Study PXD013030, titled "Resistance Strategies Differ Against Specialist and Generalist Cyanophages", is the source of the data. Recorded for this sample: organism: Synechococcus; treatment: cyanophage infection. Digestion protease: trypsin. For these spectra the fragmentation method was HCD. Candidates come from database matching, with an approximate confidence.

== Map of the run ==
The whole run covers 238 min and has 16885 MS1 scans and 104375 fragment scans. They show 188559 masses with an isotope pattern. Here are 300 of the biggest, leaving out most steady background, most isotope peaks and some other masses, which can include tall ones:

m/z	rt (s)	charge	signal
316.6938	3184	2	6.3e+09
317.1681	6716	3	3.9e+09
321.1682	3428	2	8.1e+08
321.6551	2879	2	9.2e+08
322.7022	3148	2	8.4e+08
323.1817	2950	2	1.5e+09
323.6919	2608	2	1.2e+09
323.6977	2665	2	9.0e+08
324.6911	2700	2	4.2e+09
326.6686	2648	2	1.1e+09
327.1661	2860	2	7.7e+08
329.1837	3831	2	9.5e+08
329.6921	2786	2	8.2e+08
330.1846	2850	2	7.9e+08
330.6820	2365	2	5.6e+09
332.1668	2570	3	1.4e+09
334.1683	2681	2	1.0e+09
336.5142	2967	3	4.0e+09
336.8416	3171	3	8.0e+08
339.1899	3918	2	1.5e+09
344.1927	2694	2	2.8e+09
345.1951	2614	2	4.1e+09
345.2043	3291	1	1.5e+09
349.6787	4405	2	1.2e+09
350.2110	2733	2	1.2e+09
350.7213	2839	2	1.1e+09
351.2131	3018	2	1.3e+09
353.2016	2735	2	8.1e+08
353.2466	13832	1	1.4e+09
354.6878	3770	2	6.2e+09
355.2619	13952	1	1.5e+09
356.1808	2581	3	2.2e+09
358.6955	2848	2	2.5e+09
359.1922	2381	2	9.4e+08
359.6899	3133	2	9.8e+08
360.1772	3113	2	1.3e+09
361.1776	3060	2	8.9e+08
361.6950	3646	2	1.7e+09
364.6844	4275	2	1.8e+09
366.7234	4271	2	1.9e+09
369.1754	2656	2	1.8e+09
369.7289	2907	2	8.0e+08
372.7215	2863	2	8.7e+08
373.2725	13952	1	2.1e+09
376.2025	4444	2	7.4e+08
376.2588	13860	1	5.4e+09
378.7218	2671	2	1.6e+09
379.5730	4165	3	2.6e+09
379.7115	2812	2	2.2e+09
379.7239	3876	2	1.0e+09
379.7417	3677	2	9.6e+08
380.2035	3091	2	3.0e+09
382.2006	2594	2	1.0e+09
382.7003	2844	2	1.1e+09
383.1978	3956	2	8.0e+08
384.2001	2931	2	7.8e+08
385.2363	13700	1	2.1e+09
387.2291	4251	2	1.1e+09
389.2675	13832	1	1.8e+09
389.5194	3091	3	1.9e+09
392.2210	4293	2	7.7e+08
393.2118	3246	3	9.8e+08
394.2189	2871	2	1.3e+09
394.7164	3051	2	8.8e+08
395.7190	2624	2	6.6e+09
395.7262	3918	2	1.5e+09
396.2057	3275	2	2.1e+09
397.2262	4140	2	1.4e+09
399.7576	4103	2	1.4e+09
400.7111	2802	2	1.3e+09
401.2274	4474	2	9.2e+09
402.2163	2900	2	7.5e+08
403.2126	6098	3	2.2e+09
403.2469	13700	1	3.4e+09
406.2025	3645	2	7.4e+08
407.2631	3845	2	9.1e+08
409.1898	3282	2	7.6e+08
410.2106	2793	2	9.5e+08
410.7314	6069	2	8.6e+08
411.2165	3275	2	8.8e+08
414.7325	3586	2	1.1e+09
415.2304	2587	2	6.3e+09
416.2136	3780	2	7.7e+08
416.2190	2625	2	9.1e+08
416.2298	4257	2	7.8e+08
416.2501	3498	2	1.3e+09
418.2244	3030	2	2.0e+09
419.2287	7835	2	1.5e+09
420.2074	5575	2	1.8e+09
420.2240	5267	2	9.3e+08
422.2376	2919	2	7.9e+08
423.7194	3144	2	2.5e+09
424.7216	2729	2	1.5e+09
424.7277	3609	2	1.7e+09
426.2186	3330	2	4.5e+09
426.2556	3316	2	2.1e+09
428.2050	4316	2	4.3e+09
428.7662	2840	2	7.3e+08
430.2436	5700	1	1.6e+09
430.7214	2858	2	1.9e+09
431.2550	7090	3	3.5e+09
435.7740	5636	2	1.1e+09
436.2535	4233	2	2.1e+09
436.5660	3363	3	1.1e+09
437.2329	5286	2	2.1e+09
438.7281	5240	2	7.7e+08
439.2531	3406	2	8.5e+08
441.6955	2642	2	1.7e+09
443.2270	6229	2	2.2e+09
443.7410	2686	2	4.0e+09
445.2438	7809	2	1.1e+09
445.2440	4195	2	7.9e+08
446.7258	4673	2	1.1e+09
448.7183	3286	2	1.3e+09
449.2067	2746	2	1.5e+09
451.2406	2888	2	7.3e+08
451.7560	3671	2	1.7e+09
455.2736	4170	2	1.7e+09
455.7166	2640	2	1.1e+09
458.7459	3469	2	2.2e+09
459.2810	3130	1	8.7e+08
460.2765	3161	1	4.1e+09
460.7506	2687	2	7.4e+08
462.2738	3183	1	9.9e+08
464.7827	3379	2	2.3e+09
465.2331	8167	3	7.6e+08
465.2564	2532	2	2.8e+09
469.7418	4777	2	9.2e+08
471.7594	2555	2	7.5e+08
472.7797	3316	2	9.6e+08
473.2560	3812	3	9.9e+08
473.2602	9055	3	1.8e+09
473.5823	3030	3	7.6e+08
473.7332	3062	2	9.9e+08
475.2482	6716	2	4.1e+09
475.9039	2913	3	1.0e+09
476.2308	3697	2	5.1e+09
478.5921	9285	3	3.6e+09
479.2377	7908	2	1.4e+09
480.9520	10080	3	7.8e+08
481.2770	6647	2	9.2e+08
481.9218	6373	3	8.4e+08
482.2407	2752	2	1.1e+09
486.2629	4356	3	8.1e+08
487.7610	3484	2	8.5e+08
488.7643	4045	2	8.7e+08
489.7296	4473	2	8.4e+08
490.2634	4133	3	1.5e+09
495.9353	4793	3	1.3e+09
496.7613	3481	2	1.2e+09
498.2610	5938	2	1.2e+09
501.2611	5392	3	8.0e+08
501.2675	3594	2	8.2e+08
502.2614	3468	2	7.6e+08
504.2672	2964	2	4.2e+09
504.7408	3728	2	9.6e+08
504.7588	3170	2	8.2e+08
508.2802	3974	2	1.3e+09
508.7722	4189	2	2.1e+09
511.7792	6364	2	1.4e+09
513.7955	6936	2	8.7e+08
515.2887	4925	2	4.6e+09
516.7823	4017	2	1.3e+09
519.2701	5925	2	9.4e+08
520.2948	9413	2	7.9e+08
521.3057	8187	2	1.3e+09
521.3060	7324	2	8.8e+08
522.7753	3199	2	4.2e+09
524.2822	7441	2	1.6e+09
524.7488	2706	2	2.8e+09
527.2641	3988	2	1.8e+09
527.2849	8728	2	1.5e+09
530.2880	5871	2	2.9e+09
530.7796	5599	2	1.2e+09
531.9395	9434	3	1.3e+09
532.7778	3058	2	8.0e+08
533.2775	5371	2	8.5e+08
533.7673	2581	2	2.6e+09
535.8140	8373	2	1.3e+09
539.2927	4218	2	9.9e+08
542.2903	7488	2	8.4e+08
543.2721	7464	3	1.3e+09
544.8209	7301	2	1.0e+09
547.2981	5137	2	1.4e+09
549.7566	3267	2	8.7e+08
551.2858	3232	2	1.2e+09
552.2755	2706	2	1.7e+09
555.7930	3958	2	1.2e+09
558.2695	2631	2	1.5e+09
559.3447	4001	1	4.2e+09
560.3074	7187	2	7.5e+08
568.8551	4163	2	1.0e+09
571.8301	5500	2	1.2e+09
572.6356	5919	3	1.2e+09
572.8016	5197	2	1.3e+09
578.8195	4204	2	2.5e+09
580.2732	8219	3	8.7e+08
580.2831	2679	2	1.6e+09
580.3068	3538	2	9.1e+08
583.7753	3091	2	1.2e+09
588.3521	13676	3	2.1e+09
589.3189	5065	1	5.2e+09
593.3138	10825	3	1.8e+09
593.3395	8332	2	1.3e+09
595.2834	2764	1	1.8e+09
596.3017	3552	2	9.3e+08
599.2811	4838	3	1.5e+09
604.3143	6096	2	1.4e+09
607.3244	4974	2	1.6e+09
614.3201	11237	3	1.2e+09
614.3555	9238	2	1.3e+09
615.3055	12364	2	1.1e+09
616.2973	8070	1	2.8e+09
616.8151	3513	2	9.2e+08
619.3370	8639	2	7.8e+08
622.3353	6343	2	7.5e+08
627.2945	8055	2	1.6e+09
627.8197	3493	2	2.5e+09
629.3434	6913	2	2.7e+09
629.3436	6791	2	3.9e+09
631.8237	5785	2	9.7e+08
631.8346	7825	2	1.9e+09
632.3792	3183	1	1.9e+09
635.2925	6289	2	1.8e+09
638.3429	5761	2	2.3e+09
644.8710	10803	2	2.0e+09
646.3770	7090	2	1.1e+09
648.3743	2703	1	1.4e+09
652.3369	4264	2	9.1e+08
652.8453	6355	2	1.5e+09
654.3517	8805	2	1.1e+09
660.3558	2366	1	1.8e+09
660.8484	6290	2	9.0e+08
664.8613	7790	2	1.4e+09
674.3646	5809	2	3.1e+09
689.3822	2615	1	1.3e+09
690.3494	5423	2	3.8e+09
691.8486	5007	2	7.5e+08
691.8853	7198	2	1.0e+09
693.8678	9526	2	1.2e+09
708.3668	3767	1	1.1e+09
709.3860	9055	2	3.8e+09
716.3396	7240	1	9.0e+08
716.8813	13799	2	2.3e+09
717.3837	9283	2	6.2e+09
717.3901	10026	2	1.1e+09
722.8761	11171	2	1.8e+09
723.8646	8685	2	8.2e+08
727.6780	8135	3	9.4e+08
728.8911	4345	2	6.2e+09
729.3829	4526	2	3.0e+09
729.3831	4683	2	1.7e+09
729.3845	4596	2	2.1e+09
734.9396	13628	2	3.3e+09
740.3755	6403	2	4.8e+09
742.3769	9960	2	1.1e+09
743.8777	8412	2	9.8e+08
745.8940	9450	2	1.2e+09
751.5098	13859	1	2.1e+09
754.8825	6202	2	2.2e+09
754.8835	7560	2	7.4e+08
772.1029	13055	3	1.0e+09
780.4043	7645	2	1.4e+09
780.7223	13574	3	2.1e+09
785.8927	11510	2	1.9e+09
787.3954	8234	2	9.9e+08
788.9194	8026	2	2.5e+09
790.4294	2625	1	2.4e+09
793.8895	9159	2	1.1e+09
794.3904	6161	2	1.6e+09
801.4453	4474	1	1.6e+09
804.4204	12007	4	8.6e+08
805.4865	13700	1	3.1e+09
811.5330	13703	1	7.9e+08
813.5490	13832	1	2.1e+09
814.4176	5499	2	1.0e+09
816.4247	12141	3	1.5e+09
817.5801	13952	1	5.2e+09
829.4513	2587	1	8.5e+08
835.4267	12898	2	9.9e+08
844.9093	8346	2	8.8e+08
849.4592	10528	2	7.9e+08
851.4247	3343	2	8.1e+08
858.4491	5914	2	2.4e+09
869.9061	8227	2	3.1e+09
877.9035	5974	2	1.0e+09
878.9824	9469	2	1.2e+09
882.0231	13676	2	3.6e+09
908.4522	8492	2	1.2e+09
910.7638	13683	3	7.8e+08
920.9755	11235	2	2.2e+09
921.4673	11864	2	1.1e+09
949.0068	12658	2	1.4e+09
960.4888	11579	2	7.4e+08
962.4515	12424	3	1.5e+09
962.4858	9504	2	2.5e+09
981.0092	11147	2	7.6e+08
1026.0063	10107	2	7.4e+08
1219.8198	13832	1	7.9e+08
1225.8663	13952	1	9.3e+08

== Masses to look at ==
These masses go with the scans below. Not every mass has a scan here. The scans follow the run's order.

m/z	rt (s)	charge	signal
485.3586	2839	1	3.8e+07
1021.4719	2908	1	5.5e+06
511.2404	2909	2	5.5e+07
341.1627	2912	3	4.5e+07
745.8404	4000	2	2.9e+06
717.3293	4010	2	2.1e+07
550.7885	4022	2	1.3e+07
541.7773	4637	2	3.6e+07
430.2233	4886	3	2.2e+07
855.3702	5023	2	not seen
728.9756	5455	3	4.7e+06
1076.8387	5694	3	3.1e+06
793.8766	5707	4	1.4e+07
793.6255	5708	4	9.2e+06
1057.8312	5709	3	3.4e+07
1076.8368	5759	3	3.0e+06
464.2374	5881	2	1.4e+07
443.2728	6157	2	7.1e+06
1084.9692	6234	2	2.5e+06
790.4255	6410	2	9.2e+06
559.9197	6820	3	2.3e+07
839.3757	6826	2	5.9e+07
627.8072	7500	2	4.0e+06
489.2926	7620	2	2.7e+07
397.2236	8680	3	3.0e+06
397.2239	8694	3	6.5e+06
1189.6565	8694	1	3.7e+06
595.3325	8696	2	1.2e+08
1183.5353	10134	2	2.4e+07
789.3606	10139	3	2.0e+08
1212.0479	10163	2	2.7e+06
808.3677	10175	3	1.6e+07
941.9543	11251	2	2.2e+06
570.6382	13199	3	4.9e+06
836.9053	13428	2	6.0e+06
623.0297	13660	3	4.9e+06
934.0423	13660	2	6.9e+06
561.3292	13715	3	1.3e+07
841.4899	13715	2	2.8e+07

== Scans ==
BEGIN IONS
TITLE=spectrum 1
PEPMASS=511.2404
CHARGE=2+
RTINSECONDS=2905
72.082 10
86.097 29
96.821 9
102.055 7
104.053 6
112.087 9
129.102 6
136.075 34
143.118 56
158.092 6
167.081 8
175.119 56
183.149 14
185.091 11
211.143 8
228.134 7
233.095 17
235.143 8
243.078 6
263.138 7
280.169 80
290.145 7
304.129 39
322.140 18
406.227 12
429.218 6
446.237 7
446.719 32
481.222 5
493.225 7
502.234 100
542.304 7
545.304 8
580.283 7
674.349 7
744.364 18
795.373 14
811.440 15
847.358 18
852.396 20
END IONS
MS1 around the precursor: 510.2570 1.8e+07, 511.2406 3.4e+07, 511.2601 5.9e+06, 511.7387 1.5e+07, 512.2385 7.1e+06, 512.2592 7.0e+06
Possible sequences:
  EMSDLRDR (very high)
Peak annotations: 86.097 = immonium L/I, 102.055 = a1, 104.053 = immonium M, 112.087 = immonium R-NH3, 158.092 = y1-NH3, 175.119 = y1, 233.095 = a2, 243.078 = b2-H2O, 280.169 = y4(2+), 290.145 = y2, 429.218 = y3-NH3, 446.719 = y7(2+), 502.234 = precursor-H2O(2+), 542.304 = y4-NH3, 744.364 = y6-NH3, 847.358 = b7

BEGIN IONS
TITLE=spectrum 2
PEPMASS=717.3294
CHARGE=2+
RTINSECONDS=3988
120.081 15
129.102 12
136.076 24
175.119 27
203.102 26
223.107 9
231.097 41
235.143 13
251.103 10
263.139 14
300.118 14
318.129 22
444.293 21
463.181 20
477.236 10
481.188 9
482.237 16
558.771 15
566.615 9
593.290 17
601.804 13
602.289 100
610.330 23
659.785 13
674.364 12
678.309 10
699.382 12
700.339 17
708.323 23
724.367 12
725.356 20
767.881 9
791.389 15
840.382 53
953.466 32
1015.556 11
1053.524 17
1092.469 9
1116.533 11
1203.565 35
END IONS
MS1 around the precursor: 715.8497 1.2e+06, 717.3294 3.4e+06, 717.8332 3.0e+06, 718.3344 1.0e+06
Possible sequences:
  TESYIDDKGSYR (very high)
Peak annotations: 136.076 = immonium Y, 175.119 = y1, 203.102 = a2, 223.107 = internal-SY-CO, 231.097 = b2, 251.103 = internal-SY, 300.118 = b3-H2O, 318.129 = b3, 463.181 = b4-H2O, 477.236 = y8(2+), 481.188 = b4, 482.237 = y4, 558.771 = y9(2+), 602.289 = y10(2+), 610.330 = y5, 708.323 = precursor-H2O(2+), 725.356 = y6, 840.382 = y7, 953.466 = y8, 1116.533 = y9, 1203.565 = y10

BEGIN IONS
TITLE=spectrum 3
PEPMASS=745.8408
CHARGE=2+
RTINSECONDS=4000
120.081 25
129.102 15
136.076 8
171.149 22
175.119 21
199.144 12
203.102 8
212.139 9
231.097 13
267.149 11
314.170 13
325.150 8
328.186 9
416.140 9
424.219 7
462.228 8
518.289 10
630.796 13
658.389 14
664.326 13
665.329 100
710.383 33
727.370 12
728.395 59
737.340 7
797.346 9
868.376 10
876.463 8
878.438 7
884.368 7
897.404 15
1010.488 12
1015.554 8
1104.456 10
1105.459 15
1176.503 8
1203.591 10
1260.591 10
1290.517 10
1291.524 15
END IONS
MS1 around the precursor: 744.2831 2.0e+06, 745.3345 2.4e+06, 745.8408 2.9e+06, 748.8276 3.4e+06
Possible sequences:
  TESYIDDK(+57.02)GSYR (very low)
  TESYID(+57.02)DKGSYR (very low)
  TESYIDD(+57.02)KGSYR (very low)
Positional isomers that this scan does not fully resolve.
Peak annotations, assuming the first: 136.076 = immonium Y, 175.119 = y1, 203.102 = a2, 231.097 = b2, 630.796 = y10(2+), 897.404 = y7, 1010.488 = y8, 1260.591 = y10

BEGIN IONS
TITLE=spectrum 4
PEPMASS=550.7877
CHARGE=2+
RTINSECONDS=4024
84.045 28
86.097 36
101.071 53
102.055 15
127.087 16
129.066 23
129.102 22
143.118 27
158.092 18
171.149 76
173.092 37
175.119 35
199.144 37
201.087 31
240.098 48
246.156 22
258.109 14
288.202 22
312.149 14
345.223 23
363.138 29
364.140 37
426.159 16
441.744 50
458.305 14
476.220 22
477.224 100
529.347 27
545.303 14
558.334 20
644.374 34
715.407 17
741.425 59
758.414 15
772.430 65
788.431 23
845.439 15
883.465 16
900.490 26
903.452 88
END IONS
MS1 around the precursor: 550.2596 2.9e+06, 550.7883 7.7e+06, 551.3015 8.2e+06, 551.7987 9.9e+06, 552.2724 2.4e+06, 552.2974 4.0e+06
Possible sequences:
  AEQGADALVAR (very high)
Peak annotations: 84.045 = immonium E-H2O, 86.097 = immonium L/I, 101.071 = immonium Q, 102.055 = immonium E, 158.092 = y1-NH3, 173.092 = a2, 175.119 = y1, 201.087 = b2, 246.156 = y2, 258.109 = internal-ADA, 345.223 = y3, 441.744 = y9-H2O(2+), 458.305 = y4, 529.347 = y5, 644.374 = y6, 715.407 = y7, 772.430 = y8, 883.465 = y9-NH3, 900.490 = y9

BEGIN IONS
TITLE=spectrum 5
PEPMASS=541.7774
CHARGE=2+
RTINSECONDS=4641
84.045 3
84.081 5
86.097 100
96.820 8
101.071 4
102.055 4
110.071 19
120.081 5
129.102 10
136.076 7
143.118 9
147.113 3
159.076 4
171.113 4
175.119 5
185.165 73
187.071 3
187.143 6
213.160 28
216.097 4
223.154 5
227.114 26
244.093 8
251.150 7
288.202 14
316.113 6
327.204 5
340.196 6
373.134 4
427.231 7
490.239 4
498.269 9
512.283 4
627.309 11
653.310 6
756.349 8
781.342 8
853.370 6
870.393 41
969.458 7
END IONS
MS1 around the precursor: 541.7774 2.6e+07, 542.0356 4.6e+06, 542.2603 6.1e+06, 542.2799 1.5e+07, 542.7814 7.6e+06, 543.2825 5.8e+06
Possible sequences:
  IVNEEASLHA (very high)
Peak annotations: 84.045 = immonium E-H2O, 86.097 = immonium L/I, 102.055 = immonium E, 110.071 = immonium H, 159.076 = internal-AS, 185.165 = a2, 213.160 = b2, 216.097 = internal-NE-CO, 223.154 = internal-LH-CO, 227.114 = y2, 244.093 = internal-NE, 251.150 = internal-LH, 327.204 = b3, 340.196 = y3, 373.134 = internal-NEE, 427.231 = y4, 498.269 = y5, 627.309 = y6, 756.349 = y7, 853.370 = y8-NH3, 870.393 = y8, 969.458 = y9

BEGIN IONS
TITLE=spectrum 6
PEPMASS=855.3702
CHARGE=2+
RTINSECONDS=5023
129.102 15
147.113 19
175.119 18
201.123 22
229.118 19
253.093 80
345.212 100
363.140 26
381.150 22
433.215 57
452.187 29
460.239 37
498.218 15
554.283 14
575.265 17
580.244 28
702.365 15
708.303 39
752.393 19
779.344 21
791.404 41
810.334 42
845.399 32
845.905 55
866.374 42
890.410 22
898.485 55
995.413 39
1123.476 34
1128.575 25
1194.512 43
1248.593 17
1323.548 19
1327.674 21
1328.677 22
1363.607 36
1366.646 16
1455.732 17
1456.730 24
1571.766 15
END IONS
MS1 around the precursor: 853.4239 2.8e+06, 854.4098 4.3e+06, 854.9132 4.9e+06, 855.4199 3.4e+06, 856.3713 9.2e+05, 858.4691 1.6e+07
Possible sequences:
  DLGTEAQESAGW(+31.99)GSNR (high)
Peak annotations: 175.119 = y1, 201.123 = a2, 229.118 = b2, 433.215 = y4, 708.303 = y6, 779.344 = y7, 866.374 = y8, 995.413 = y9, 1123.476 = y10, 1194.512 = y11, 1323.548 = y12

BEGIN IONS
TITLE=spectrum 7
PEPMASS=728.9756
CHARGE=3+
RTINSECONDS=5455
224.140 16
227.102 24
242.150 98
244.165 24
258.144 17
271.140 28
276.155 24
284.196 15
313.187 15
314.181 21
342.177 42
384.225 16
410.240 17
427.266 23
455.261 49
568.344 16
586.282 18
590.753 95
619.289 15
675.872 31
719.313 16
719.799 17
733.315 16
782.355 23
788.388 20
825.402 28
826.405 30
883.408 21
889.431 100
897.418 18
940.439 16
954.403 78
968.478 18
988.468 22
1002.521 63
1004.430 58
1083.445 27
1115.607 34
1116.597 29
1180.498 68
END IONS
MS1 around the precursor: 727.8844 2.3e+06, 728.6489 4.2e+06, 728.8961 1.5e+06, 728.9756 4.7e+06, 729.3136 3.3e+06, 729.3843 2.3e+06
Possible sequences:
  AAEM(+15.99)GKDGIDPEGDYEVDEK via the M+1 peak (high)
Peak annotations: 258.144 = y2-H2O, 276.155 = y2, 590.753 = y10(2+), 619.289 = y5, 733.315 = y13(2+), 782.355 = y6, 940.439 = b10-CH4SO, 954.403 = y8, 1004.430 = b10, 1083.445 = y9, 1180.498 = y10

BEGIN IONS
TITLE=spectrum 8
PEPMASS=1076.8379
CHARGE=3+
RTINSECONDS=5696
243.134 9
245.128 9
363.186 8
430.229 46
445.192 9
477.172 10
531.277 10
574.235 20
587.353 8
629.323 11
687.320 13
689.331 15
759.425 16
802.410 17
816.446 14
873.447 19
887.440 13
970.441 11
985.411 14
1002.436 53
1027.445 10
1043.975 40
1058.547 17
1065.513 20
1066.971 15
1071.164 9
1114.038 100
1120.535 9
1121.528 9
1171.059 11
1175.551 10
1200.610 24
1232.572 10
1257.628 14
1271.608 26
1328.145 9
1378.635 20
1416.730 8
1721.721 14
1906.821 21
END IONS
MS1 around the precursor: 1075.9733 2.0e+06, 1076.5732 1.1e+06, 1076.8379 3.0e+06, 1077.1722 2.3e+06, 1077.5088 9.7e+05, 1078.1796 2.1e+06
Possible sequences:
  IEDSEISNNPPGSTKEDASPSE(+57.02)QPTVVSEK (very low)
  IEDSEISNNPPGSTK(+57.02)EDASPSEQPTVVSEK (very low)
Positional isomers that this scan does not fully resolve.
Peak annotations, assuming the first: 243.134 = b2, 363.186 = y3, 445.192 = b4, 574.235 = b5, 629.323 = y11(2+), 687.320 = b6, 759.425 = y7, 985.411 = b9-NH3, 1002.436 = b9, 1065.513 = y20(2+), 1071.164 = precursor-NH3(3+), 1114.038 = y21(2+), 1171.059 = y22(2+), 1257.628 = y11, 1271.608 = y24(2+), 1328.145 = y25(2+)

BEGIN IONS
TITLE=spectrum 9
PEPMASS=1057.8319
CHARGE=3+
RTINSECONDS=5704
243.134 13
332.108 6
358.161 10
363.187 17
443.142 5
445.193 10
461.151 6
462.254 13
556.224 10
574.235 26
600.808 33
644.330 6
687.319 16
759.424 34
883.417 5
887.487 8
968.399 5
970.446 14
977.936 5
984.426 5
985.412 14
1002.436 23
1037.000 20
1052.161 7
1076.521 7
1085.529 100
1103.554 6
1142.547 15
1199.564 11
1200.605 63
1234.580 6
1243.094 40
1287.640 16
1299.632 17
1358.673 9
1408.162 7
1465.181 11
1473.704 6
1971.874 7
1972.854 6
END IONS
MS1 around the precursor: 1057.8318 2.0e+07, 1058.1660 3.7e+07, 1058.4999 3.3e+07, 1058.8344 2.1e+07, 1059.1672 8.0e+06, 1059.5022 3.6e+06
Possible sequences:
  IEDSEISNNPPGSTKEDASPSEQPTVVSEK (very high)
Peak annotations: 243.134 = b2, 332.108 = internal-EDS, 358.161 = b3, 363.187 = y3, 445.193 = b4, 461.151 = internal-EDSE, 462.254 = y4, 556.224 = b5-H2O, 574.235 = b5, 600.808 = y11(2+), 644.330 = y12(2+), 687.319 = b6, 759.424 = y7, 887.487 = y8, 977.936 = b19-NH3(2+), 984.426 = b9-H2O, 985.412 = b9-NH3, 1002.436 = b9, 1037.000 = y20(2+), 1052.161 = precursor-NH3(3+), 1076.521 = y21-H2O(2+), 1085.529 = y21(2+), 1103.554 = y10, 1142.547 = y22(2+), 1199.564 = y23(2+), 1200.605 = y11, 1234.580 = y24-NH3(2+), 1243.094 = y24(2+), 1287.640 = y12, 1299.632 = y25(2+), 1358.673 = y13, 1465.181 = y28(2+), 1473.704 = y14, 1971.874 = b19

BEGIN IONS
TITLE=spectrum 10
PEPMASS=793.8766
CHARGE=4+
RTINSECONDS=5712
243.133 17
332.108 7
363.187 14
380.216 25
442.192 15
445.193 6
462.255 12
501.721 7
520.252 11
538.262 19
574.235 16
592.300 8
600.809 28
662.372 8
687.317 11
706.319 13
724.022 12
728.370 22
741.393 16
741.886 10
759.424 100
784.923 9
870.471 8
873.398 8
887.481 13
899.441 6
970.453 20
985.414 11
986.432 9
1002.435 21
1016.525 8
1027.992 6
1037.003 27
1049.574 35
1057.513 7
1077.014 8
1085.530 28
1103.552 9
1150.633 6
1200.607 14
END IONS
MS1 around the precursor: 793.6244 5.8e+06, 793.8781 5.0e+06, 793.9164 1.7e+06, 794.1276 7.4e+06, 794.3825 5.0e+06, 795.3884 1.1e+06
Possible sequences:
  IEDSEISNNPPGSTKEDASPSEQPTVVSEK via the M+1 peak (high)
Peak annotations: 243.133 = b2, 332.108 = internal-EDS, 363.187 = y3, 380.216 = y7(2+), 442.192 = internal-PSEQ, 445.193 = b4, 462.255 = y4, 574.235 = b5, 592.300 = y11-NH3(2+), 600.809 = y11(2+), 662.372 = y6, 687.317 = b6, 724.022 = y21(3+), 759.424 = y7, 887.481 = y8, 985.414 = b9-NH3, 986.432 = b19(2+), 1002.435 = b9, 1016.525 = y9, 1027.992 = y20-H2O(2+), 1037.003 = y20(2+), 1077.014 = y21-NH3(2+), 1085.530 = y21(2+), 1103.552 = y10, 1200.607 = y11

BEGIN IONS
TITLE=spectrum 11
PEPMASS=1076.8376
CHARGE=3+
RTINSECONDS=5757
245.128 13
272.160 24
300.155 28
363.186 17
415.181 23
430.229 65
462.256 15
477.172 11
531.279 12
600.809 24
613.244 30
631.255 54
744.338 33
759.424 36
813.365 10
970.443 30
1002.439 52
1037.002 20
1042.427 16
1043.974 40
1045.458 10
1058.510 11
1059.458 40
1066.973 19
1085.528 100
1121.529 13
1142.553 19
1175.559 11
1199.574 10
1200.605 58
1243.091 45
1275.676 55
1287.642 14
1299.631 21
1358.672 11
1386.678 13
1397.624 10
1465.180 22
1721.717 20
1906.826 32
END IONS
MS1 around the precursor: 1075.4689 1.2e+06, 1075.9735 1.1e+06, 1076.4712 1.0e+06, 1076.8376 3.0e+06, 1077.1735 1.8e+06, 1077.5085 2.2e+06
Possible sequences:
  (+57.02)-IEDSEISNNPPGSTKEDASPSEQPTVVSEK (low)
  IE(+57.02)DSEISNNPPGSTKEDASPSEQPTVVSEK (very low)
Positional isomers that this scan does not fully resolve.
Peak annotations, assuming the first: 272.160 = a2, 300.155 = b2, 363.186 = y3, 415.181 = b3, 462.256 = y4, 600.809 = y11(2+), 613.244 = b5-H2O, 631.255 = b5, 744.338 = b6, 759.424 = y7, 813.365 = b7-H2O, 1037.002 = y20(2+), 1042.427 = b9-NH3, 1059.458 = b9, 1085.528 = y21(2+), 1142.553 = y22(2+), 1199.574 = y23(2+), 1200.605 = y11, 1243.091 = y24(2+), 1287.642 = y12, 1299.631 = y25(2+), 1358.672 = y13, 1397.624 = b13, 1465.180 = y28(2+)

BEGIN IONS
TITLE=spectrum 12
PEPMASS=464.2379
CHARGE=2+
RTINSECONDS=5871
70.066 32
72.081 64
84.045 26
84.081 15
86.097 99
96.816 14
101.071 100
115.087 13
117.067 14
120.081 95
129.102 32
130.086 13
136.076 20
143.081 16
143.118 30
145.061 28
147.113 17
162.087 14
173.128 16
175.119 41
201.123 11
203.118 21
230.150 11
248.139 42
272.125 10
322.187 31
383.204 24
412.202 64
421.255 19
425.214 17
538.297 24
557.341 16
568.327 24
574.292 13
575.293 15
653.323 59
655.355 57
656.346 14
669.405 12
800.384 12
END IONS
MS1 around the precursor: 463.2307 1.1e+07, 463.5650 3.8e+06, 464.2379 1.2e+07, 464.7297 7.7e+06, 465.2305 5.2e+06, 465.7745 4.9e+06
Possible sequences:
  SGQSFVFR (very high)
Peak annotations: 72.081 = immonium V, 84.045 = immonium Q-NH3, 101.071 = immonium Q, 117.067 = a2, 120.081 = immonium F, 145.061 = b2, 175.119 = y1, 322.187 = y2, 383.204 = y6-H2O(2+), 421.255 = y3, 568.327 = y4, 655.355 = y5

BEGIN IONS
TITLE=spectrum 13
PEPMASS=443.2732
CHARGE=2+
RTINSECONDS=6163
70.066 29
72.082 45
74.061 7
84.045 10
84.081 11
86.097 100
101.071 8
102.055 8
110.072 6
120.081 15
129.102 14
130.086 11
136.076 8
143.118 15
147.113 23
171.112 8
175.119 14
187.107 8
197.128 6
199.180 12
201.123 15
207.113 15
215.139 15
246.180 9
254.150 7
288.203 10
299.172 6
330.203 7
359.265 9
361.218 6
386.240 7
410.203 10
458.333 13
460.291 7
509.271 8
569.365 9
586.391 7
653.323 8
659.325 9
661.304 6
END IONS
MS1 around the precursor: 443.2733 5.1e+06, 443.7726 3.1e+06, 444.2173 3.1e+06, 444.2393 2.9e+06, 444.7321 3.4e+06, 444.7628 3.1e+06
Possible sequences:
  EGLQVLVK (very high)
Peak annotations: 72.082 = immonium V, 84.045 = immonium E-H2O, 84.081 = immonium K-NH3, 86.097 = immonium L/I, 101.071 = immonium Q, 102.055 = a1, 129.102 = y1-H2O, 130.086 = y1-NH3, 143.118 = internal-GL-CO, 147.113 = y1, 171.112 = internal-GL, 246.180 = y2, 299.172 = internal-GLQ, 359.265 = y3, 410.203 = b4-H2O, 458.333 = y4, 509.271 = b5-H2O, 569.365 = y5-NH3, 586.391 = y5

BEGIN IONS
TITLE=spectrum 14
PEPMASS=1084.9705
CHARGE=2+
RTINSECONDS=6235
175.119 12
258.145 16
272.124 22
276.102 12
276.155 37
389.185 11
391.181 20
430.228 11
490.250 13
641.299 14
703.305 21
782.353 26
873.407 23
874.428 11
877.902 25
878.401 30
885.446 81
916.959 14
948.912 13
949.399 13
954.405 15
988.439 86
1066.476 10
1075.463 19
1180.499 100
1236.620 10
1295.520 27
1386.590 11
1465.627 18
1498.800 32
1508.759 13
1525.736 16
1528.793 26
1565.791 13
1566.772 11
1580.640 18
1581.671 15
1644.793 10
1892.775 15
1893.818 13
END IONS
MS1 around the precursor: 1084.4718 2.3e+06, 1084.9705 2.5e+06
Possible sequences:
  AAEMGKDGIDPEGDYEVDEK via the M+1 peak (very high)
Peak annotations: 258.145 = y2-H2O, 272.124 = b3, 276.155 = y2, 391.181 = y3, 490.250 = y4, 703.305 = b7, 782.353 = y6, 873.407 = b9, 948.912 = y17(2+), 954.405 = y8, 988.439 = b10, 1075.463 = precursor-H2O(2+), 1180.499 = y10, 1295.520 = y11, 1386.590 = b14, 1465.627 = y13, 1580.640 = y14, 1892.775 = b18

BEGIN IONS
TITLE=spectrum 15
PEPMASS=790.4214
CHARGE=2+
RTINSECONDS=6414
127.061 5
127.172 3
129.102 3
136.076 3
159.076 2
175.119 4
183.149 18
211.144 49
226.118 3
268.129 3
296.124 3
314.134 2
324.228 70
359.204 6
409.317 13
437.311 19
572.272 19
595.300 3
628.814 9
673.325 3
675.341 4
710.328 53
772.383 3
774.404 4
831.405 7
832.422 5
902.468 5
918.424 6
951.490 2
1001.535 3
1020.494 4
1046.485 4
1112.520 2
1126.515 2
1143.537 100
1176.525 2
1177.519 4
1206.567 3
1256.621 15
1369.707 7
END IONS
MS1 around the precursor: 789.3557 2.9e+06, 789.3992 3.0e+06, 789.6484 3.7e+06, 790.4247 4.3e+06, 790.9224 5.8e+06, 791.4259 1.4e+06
Possible sequences:
  PLILPQSGTGQEPSR (very high)
Peak annotations: 159.076 = internal-GT, 175.119 = y1, 183.149 = a2, 211.144 = b2, 226.118 = internal-PQ, 296.124 = internal-EPS-H2O, 314.134 = internal-EPS, 324.228 = b3, 359.204 = y3, 409.317 = a4, 437.311 = b4, 572.272 = y11(2+), 628.814 = y12(2+), 673.325 = y6, 918.424 = y9, 1046.485 = y10, 1126.515 = y11-NH3, 1143.537 = y11, 1256.621 = y12, 1369.707 = y13

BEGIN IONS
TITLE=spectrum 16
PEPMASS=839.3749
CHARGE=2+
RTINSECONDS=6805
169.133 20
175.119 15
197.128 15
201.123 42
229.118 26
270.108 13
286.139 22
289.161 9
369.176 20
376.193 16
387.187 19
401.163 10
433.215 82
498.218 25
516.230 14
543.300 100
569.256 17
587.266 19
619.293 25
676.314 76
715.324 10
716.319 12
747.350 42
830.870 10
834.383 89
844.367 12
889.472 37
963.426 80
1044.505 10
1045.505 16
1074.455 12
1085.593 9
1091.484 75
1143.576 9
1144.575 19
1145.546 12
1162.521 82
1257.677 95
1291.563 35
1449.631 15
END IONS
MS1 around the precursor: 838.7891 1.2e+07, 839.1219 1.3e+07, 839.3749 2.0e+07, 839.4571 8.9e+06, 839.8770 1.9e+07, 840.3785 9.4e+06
Relative to scan 6, the neutral mass is about 31.99 Da lighter. Shared peaks include scan 6's b2, y1 and y4. Moved by the same mass: scan 6's y6 to 676.314, y7 to 747.350, y8 to 834.383, y9 to 963.426, y10 to 1091.484.
Possible sequences:
  DLGTEAQESAGWGSNR (very high)
Peak annotations: 175.119 = y1, 201.123 = a2, 229.118 = b2, 286.139 = b3, 289.161 = y2, 369.176 = b4-H2O, 376.193 = y3, 387.187 = b4, 433.215 = y4, 498.218 = b5-H2O, 516.230 = b5, 569.256 = b6-H2O, 587.266 = b6, 619.293 = y5, 676.314 = y6, 715.324 = b7, 716.319 = y14-H2O(2+), 747.350 = y7, 830.870 = precursor-NH3(2+), 834.383 = y8, 844.367 = b8, 963.426 = y9, 1074.455 = y10-NH3, 1091.484 = y10, 1162.521 = y11, 1291.563 = y12, 1449.631 = y14

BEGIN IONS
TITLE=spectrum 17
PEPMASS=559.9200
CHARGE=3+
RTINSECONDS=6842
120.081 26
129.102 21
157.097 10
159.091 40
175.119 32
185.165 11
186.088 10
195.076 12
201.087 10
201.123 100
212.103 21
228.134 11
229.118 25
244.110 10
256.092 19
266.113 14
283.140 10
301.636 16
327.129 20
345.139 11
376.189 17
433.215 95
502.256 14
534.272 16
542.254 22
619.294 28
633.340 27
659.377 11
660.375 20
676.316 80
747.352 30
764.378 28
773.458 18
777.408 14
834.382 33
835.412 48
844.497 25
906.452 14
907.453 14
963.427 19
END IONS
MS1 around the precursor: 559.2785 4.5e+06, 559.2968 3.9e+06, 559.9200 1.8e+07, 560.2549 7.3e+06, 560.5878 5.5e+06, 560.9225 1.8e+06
The same neutral mass as scan 16, in a different charge state. Recurring here: that scan's y1, y3, y4, y5, y6, y7, y8 and y9.
Possible sequences:
  DLGTEAQESAGWGSNR (very high)
Peak annotations: 159.091 = immonium W, 175.119 = y1, 201.087 = internal-EA, 201.123 = a2, 229.118 = b2, 244.110 = internal-GW, 301.636 = y5-NH3(2+), 327.129 = internal-QES-H2O, 345.139 = internal-QES, 376.189 = y3, 433.215 = y4, 619.294 = y5, 676.316 = y6, 747.352 = y7, 834.382 = y8, 963.427 = y9

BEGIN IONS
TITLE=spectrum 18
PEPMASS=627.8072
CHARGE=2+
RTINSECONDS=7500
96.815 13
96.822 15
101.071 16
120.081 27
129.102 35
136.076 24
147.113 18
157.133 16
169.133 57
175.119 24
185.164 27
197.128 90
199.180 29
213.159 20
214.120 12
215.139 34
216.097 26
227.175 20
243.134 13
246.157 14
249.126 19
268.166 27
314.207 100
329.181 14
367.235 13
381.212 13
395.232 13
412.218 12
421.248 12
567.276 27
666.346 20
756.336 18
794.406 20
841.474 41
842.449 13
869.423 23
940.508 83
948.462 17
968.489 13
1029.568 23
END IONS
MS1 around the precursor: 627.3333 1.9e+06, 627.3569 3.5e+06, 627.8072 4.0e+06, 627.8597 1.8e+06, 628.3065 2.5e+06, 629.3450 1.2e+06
Possible sequences:
  ELAM(+15.99)QVADSFK (very high)
Peak annotations: 101.071 = immonium Q, 120.081 = immonium F, 129.102 = y1-H2O, 147.113 = y1, 215.139 = a2, 243.134 = b2, 381.212 = y3, 567.276 = y5, 666.346 = y6, 794.406 = y7

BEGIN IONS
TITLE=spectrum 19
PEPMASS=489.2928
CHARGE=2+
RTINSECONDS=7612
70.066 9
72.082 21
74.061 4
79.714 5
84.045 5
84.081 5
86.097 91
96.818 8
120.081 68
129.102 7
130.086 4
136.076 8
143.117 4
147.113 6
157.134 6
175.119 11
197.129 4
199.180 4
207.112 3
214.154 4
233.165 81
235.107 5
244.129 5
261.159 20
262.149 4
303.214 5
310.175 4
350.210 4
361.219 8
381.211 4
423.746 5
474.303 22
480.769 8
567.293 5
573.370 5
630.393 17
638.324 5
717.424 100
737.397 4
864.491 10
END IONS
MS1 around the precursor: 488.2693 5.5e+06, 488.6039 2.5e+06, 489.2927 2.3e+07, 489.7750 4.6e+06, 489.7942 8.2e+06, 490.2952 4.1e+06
Possible sequences:
  LFSGVLVSR (very high)
Peak annotations: 72.082 = immonium V, 86.097 = immonium L/I, 120.081 = immonium F, 175.119 = y1, 207.112 = internal-FS-CO, 233.165 = a2, 235.107 = internal-FS, 244.129 = internal-SGV, 261.159 = b2, 262.149 = y2, 350.210 = y7-H2O(2+), 361.219 = y3, 423.746 = y8-H2O(2+), 474.303 = y4, 573.370 = y5, 630.393 = y6, 717.424 = y7, 864.491 = y8

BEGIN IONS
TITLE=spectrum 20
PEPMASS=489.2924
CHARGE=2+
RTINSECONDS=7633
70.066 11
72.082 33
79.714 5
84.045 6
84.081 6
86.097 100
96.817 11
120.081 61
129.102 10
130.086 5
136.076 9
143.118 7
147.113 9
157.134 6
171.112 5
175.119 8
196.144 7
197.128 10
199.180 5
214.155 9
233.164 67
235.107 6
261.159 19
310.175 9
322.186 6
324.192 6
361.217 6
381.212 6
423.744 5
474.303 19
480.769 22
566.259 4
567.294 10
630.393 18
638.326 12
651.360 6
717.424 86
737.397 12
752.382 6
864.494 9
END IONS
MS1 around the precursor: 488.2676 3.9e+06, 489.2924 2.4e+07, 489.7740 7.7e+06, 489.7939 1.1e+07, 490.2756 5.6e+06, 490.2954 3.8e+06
The same precursor as scan 19 and at about the same time. Recurring here: that scan's b2, y1, y3, y4, y6, y7 and y8.
Possible sequences:
  LFSGVLVSR (very high)
Peak annotations: 72.082 = immonium V, 86.097 = immonium L/I, 120.081 = immonium F, 175.119 = y1, 233.164 = a2, 235.107 = internal-FS, 261.159 = b2, 361.217 = y3, 423.744 = y8-H2O(2+), 474.303 = y4, 630.393 = y6, 717.424 = y7, 864.494 = y8

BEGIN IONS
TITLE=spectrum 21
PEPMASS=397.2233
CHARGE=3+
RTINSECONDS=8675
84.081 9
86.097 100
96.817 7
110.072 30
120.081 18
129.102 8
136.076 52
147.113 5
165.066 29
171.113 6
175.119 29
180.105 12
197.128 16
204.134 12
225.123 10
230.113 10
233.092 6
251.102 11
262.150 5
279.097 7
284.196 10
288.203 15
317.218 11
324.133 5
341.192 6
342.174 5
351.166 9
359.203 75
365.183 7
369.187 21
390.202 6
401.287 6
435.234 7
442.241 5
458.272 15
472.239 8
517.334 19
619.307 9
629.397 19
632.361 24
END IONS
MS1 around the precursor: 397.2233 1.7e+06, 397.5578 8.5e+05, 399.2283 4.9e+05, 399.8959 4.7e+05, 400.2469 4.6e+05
Possible sequences:
  TQLEFIVPSR (very high)
Peak annotations: 86.097 = immonium L/I, 120.081 = immonium F, 175.119 = y1, 180.105 = y3(2+), 197.128 = internal-VP, 230.113 = b2, 262.150 = y2, 341.192 = y3-H2O, 342.174 = y3-NH3, 359.203 = y3, 390.202 = internal-LEF, 458.272 = y4, 472.239 = b4, 619.307 = b5

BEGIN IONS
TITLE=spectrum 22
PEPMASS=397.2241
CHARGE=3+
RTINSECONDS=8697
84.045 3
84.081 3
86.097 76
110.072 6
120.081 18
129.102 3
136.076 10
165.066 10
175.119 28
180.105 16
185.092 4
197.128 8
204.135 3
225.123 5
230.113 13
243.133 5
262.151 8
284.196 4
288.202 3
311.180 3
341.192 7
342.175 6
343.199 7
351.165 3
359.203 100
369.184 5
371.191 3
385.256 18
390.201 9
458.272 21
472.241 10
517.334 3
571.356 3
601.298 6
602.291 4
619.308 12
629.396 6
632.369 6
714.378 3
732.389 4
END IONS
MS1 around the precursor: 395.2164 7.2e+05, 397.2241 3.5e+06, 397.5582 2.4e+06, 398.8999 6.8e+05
Same precursor as scan 21 and at about the same time. Shared peaks include scan 21's b2, b4, b5, y1, y2, y3, y3(2+) and y4.
Possible sequences:
  TQLEFIVPSR (very high)
Peak annotations: 84.045 = immonium E-H2O, 86.097 = immonium L/I, 120.081 = immonium F, 175.119 = y1, 180.105 = y3(2+), 185.092 = internal-PS, 197.128 = internal-VP, 225.123 = internal-LE-H2O, 230.113 = b2, 243.133 = internal-LE, 262.151 = y2, 341.192 = y3-H2O, 342.175 = y3-NH3, 343.199 = b3, 359.203 = y3, 371.191 = internal-QLE, 390.201 = internal-LEF, 458.272 = y4, 472.241 = b4, 571.356 = y5, 601.298 = b5-H2O, 619.308 = b5, 714.378 = b6-H2O, 732.389 = b6

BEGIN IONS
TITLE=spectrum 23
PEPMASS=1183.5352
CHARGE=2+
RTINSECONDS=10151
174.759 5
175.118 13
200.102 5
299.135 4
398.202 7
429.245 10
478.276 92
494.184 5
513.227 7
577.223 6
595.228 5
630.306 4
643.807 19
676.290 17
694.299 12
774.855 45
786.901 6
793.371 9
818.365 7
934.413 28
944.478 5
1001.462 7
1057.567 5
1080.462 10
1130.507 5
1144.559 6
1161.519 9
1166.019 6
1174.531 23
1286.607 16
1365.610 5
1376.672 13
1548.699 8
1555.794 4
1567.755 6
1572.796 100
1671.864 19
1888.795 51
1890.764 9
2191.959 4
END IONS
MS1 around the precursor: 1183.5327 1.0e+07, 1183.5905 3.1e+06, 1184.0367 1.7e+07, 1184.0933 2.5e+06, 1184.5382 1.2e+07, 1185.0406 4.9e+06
Possible sequences:
  AQLGEGFDFDRETYGSDGVFR (high)
Peak annotations: 175.118 = y1, 200.102 = b2, 478.276 = y4, 643.807 = y11(2+), 774.855 = y13(2+), 818.365 = b8, 934.413 = y16(2+), 1001.462 = y9, 1080.462 = b10, 1130.507 = y10, 1174.531 = precursor-H2O(2+), 1286.607 = y11, 1365.610 = b12, 1548.699 = y13, 1888.795 = b17, 2191.959 = b20

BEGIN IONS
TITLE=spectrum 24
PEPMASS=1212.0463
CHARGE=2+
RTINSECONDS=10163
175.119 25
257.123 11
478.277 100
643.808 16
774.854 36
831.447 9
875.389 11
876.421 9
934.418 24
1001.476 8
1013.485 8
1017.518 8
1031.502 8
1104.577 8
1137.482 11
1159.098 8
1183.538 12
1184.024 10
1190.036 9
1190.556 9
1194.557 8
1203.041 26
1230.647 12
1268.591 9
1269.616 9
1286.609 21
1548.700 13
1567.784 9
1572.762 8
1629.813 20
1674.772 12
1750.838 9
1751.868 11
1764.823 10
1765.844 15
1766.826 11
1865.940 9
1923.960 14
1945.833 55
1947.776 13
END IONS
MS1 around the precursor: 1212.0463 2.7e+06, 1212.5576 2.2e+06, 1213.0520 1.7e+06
Possible sequences:
  (+57.02)-AQLGEGFDFDRETYGSDGVFR (very low)
Peak annotations: 175.119 = y1, 257.123 = b2, 478.277 = y4, 643.808 = y11(2+), 774.854 = y13(2+), 875.389 = b8, 934.418 = y16(2+), 1001.476 = y9, 1137.482 = b10, 1203.041 = precursor-H2O(2+), 1268.591 = y11-H2O, 1286.609 = y11, 1548.700 = y13, 1945.833 = b17

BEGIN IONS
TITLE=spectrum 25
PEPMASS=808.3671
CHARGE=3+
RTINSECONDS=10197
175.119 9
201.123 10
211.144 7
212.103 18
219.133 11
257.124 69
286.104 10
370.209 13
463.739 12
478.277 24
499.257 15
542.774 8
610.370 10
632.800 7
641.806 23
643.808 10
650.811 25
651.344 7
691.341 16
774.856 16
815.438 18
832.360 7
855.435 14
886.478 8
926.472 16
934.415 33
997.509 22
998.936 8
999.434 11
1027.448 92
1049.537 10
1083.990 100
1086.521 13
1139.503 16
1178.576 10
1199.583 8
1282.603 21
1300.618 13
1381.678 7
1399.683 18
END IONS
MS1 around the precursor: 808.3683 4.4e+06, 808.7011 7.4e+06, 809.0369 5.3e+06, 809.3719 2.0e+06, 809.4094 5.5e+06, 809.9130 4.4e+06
Possible sequences:
  (+57.02)-AQLGEGFDFDRETYGSDGVFR (very low)
Peak annotations: 175.119 = y1, 257.124 = b2, 370.209 = b3, 478.277 = y4, 643.808 = y11(2+), 774.856 = y13(2+), 934.415 = y16(2+), 998.936 = y17(2+), 999.434 = y17(2+)+i, 1027.448 = y18(2+), 1083.990 = y19(2+), 1139.503 = y20-NH3(2+)

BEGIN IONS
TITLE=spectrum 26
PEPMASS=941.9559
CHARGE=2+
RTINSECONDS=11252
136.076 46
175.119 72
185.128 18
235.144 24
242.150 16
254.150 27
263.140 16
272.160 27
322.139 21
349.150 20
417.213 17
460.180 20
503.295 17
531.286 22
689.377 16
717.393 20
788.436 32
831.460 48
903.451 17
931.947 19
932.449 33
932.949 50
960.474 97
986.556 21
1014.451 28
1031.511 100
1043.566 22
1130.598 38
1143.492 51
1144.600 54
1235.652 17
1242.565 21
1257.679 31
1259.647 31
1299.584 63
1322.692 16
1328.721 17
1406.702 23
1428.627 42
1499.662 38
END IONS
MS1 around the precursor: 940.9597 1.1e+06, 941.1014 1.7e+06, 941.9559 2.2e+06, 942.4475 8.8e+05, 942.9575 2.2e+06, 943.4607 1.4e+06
Possible sequences:
  QGYQFESGPSLWSGLAR (very high)
Peak annotations: 136.076 = immonium Y, 175.119 = y1, 242.150 = internal-GLA, 349.150 = b3, 460.180 = b4-NH3, 503.295 = y5, 689.377 = y6, 932.949 = precursor-H2O(2+), 986.556 = y9, 1043.566 = y10, 1130.598 = y11, 1259.647 = y12, 1406.702 = y13

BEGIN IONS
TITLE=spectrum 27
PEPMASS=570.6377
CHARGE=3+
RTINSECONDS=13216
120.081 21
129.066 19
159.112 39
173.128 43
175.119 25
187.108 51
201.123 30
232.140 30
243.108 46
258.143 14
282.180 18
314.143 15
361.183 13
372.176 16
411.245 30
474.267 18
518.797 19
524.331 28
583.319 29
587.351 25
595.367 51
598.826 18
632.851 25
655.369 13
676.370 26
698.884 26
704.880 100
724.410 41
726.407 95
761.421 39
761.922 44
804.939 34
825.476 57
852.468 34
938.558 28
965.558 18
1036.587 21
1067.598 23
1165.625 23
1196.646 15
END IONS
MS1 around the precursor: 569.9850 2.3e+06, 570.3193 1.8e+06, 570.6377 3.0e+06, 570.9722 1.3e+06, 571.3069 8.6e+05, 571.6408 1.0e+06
Possible sequences:
  AGNASLEELVMALHVR (very high)
Peak annotations: 129.066 = b2, 175.119 = y1, 243.108 = b3, 314.143 = b4, 372.176 = internal-LEE, 411.245 = y3, 524.331 = y4, 595.367 = y5, 598.826 = y10(2+), 655.369 = y11(2+), 698.884 = y12(2+), 726.407 = y6, 825.476 = y7, 938.558 = y8, 1067.598 = y9, 1196.646 = y10
Another precursor seems to contribute: VSLGSVEALQHLLEGR (3+), giving 187.108 = b2, 232.140 = y2, 361.183 = y3, 474.267 = y4, 587.351 = y5, 724.410 = y6, 852.468 = y7, 965.558 = y8, 1036.587 = y9, 1165.625 = y10

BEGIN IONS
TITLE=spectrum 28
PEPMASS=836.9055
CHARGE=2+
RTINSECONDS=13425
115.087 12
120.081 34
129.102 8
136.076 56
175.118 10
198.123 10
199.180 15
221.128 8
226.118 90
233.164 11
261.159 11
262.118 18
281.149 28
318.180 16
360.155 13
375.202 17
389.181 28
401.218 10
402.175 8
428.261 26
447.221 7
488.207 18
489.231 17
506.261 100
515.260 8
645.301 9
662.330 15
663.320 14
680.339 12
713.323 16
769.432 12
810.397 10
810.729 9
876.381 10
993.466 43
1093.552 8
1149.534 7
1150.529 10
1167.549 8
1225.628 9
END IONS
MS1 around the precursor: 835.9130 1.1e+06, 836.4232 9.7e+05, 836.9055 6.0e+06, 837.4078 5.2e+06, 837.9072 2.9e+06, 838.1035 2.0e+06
Possible sequences:
  LFNFSAPFDGAPQYV (high)
Peak annotations: 120.081 = immonium F, 136.076 = immonium Y, 198.123 = internal-PQ-CO, 226.118 = internal-PQ, 233.164 = a2, 261.159 = b2, 262.118 = internal-FN, 281.149 = y2, 360.155 = internal-PFD, 375.202 = b3, 389.181 = internal-PQY, 489.231 = y4-NH3, 506.261 = y4, 662.330 = b6-H2O, 680.339 = b6, 993.466 = y9, 1149.534 = b11-H2O, 1150.529 = b11-NH3, 1167.549 = b11

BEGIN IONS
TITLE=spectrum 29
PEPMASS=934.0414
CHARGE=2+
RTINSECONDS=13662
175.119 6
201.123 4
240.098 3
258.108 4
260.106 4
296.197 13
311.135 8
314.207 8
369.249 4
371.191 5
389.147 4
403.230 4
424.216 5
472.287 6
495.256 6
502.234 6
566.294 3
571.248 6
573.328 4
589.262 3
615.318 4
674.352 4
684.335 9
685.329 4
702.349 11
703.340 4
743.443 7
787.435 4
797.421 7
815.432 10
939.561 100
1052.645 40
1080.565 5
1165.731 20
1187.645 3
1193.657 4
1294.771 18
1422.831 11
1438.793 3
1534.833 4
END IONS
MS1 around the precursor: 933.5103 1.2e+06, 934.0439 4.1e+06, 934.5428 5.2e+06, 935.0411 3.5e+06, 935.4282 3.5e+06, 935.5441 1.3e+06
Possible sequences:
  LSLMQEILPVGLAVVER (very high)
Peak annotations: 175.119 = y1, 201.123 = b2, 240.098 = internal-QE-H2O, 258.108 = internal-QE, 260.106 = internal-MQ, 296.197 = b3-H2O, 314.207 = b3, 371.191 = internal-QEI, 389.147 = internal-MQE, 403.230 = y3, 502.234 = internal-LMQE, 674.352 = a6, 684.335 = b6-H2O, 702.349 = b6, 743.443 = y7, 787.435 = a7, 797.421 = b7-H2O, 815.432 = b7, 939.561 = y9, 1052.645 = y10, 1165.731 = y11, 1294.771 = y12, 1422.831 = y13

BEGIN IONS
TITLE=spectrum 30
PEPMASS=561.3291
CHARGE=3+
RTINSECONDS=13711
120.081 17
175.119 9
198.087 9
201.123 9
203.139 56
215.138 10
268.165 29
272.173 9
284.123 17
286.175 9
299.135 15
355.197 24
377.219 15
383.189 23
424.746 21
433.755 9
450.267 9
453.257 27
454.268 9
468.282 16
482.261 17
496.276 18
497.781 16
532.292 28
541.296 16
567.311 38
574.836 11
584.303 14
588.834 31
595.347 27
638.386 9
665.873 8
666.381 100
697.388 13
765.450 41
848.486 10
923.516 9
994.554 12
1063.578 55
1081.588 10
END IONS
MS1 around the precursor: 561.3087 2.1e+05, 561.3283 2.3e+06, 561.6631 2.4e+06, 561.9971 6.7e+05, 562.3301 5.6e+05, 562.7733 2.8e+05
Possible sequences:
  VPADVLAVTGASIATLLA (very high)
Peak annotations: 201.123 = internal-VT, 203.139 = y2, 215.138 = internal-TL, 268.165 = b3, 284.123 = internal-PAD, 286.175 = internal-IAT, 355.197 = a4, 383.189 = b4, 454.268 = a5, 482.261 = b5, 496.276 = internal-PADVL, 567.311 = internal-PADVLA, 595.347 = b6, 638.386 = a7, 666.381 = b7, 765.450 = b8, 848.486 = b9-H2O, 923.516 = b10, 994.554 = b11, 1063.578 = b12-H2O, 1081.588 = b12

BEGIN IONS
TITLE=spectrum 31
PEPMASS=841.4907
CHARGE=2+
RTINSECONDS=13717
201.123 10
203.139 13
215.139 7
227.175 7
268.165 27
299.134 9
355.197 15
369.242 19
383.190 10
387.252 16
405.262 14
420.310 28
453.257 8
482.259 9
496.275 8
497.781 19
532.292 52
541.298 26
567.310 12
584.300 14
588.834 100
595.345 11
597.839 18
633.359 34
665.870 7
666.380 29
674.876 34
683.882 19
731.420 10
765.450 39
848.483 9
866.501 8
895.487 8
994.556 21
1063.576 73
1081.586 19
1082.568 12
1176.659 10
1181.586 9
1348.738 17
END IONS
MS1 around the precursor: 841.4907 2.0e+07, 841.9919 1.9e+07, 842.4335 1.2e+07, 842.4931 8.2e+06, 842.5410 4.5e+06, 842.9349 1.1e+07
The same neutral mass as scan 30, at another charge and at about the same time. Shared peaks include scan 30's b4, b5, b6, b7, b8, b11, b12 and y2.
Possible sequences:
  VPADVLAVTGASIATLLA (very high)
Peak annotations: 203.139 = y2, 268.165 = b3, 355.197 = a4, 383.190 = b4, 482.259 = b5, 496.275 = internal-PADVL, 567.310 = internal-PADVLA, 595.345 = b6, 666.380 = b7, 765.450 = b8, 848.483 = b9-H2O, 866.501 = b9, 994.556 = b11, 1063.576 = b12-H2O, 1081.586 = b12, 1176.659 = b13-H2O, 1348.738 = b15-H2O

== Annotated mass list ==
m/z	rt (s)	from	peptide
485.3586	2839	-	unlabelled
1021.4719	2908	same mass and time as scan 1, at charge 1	EMSDLRDR
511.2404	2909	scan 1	EMSDLRDR
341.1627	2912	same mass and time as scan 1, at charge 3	EMSDLRDR
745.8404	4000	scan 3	TESYIDDK(+57.02)GSYR (only a guess)
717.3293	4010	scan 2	TESYIDDKGSYR
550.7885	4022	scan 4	AEQGADALVAR
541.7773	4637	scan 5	IVNEEASLHA
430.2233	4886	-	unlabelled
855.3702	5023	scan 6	DLGTEAQESAGW(+31.99)GSNR
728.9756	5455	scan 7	AAEM(+15.99)GKDGIDPEGDYEVDEK via the M+1 peak
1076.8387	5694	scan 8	IEDSEISNNPPGSTKEDASPSE(+57.02)QPTVVSEK (only a guess)
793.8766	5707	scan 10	IEDSEISNNPPGSTKEDASPSEQPTVVSEK via the M+1 peak
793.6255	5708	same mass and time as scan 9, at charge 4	IEDSEISNNPPGSTKEDASPSEQPTVVSEK
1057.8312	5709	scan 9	IEDSEISNNPPGSTKEDASPSEQPTVVSEK
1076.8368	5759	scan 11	(+57.02)-IEDSEISNNPPGSTKEDASPSEQPTVVSEK (only a guess)
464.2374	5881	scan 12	SGQSFVFR
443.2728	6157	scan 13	EGLQVLVK
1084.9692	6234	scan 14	AAEMGKDGIDPEGDYEVDEK via the M+1 peak
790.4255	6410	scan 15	PLILPQSGTGQEPSR
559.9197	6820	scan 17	DLGTEAQESAGWGSNR
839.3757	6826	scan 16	DLGTEAQESAGWGSNR
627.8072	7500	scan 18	ELAM(+15.99)QVADSFK
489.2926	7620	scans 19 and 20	LFSGVLVSR
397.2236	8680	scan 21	TQLEFIVPSR
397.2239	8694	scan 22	TQLEFIVPSR
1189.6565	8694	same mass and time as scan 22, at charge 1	TQLEFIVPSR
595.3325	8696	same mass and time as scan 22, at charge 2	TQLEFIVPSR
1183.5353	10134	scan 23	AQLGEGFDFDRETYGSDGVFR
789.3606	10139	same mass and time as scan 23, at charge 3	AQLGEGFDFDRETYGSDGVFR
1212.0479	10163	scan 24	(+57.02)-AQLGEGFDFDRETYGSDGVFR (only a guess)
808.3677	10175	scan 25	(+57.02)-AQLGEGFDFDRETYGSDGVFR (only a guess)
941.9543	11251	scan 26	QGYQFESGPSLWSGLAR
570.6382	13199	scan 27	AGNASLEELVMALHVR
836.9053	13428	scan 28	LFNFSAPFDGAPQYV
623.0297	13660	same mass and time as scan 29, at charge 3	LSLMQEILPVGLAVVER
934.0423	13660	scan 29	LSLMQEILPVGLAVVER
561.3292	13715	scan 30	VPADVLAVTGASIATLLA
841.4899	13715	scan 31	VPADVLAVTGASIATLLA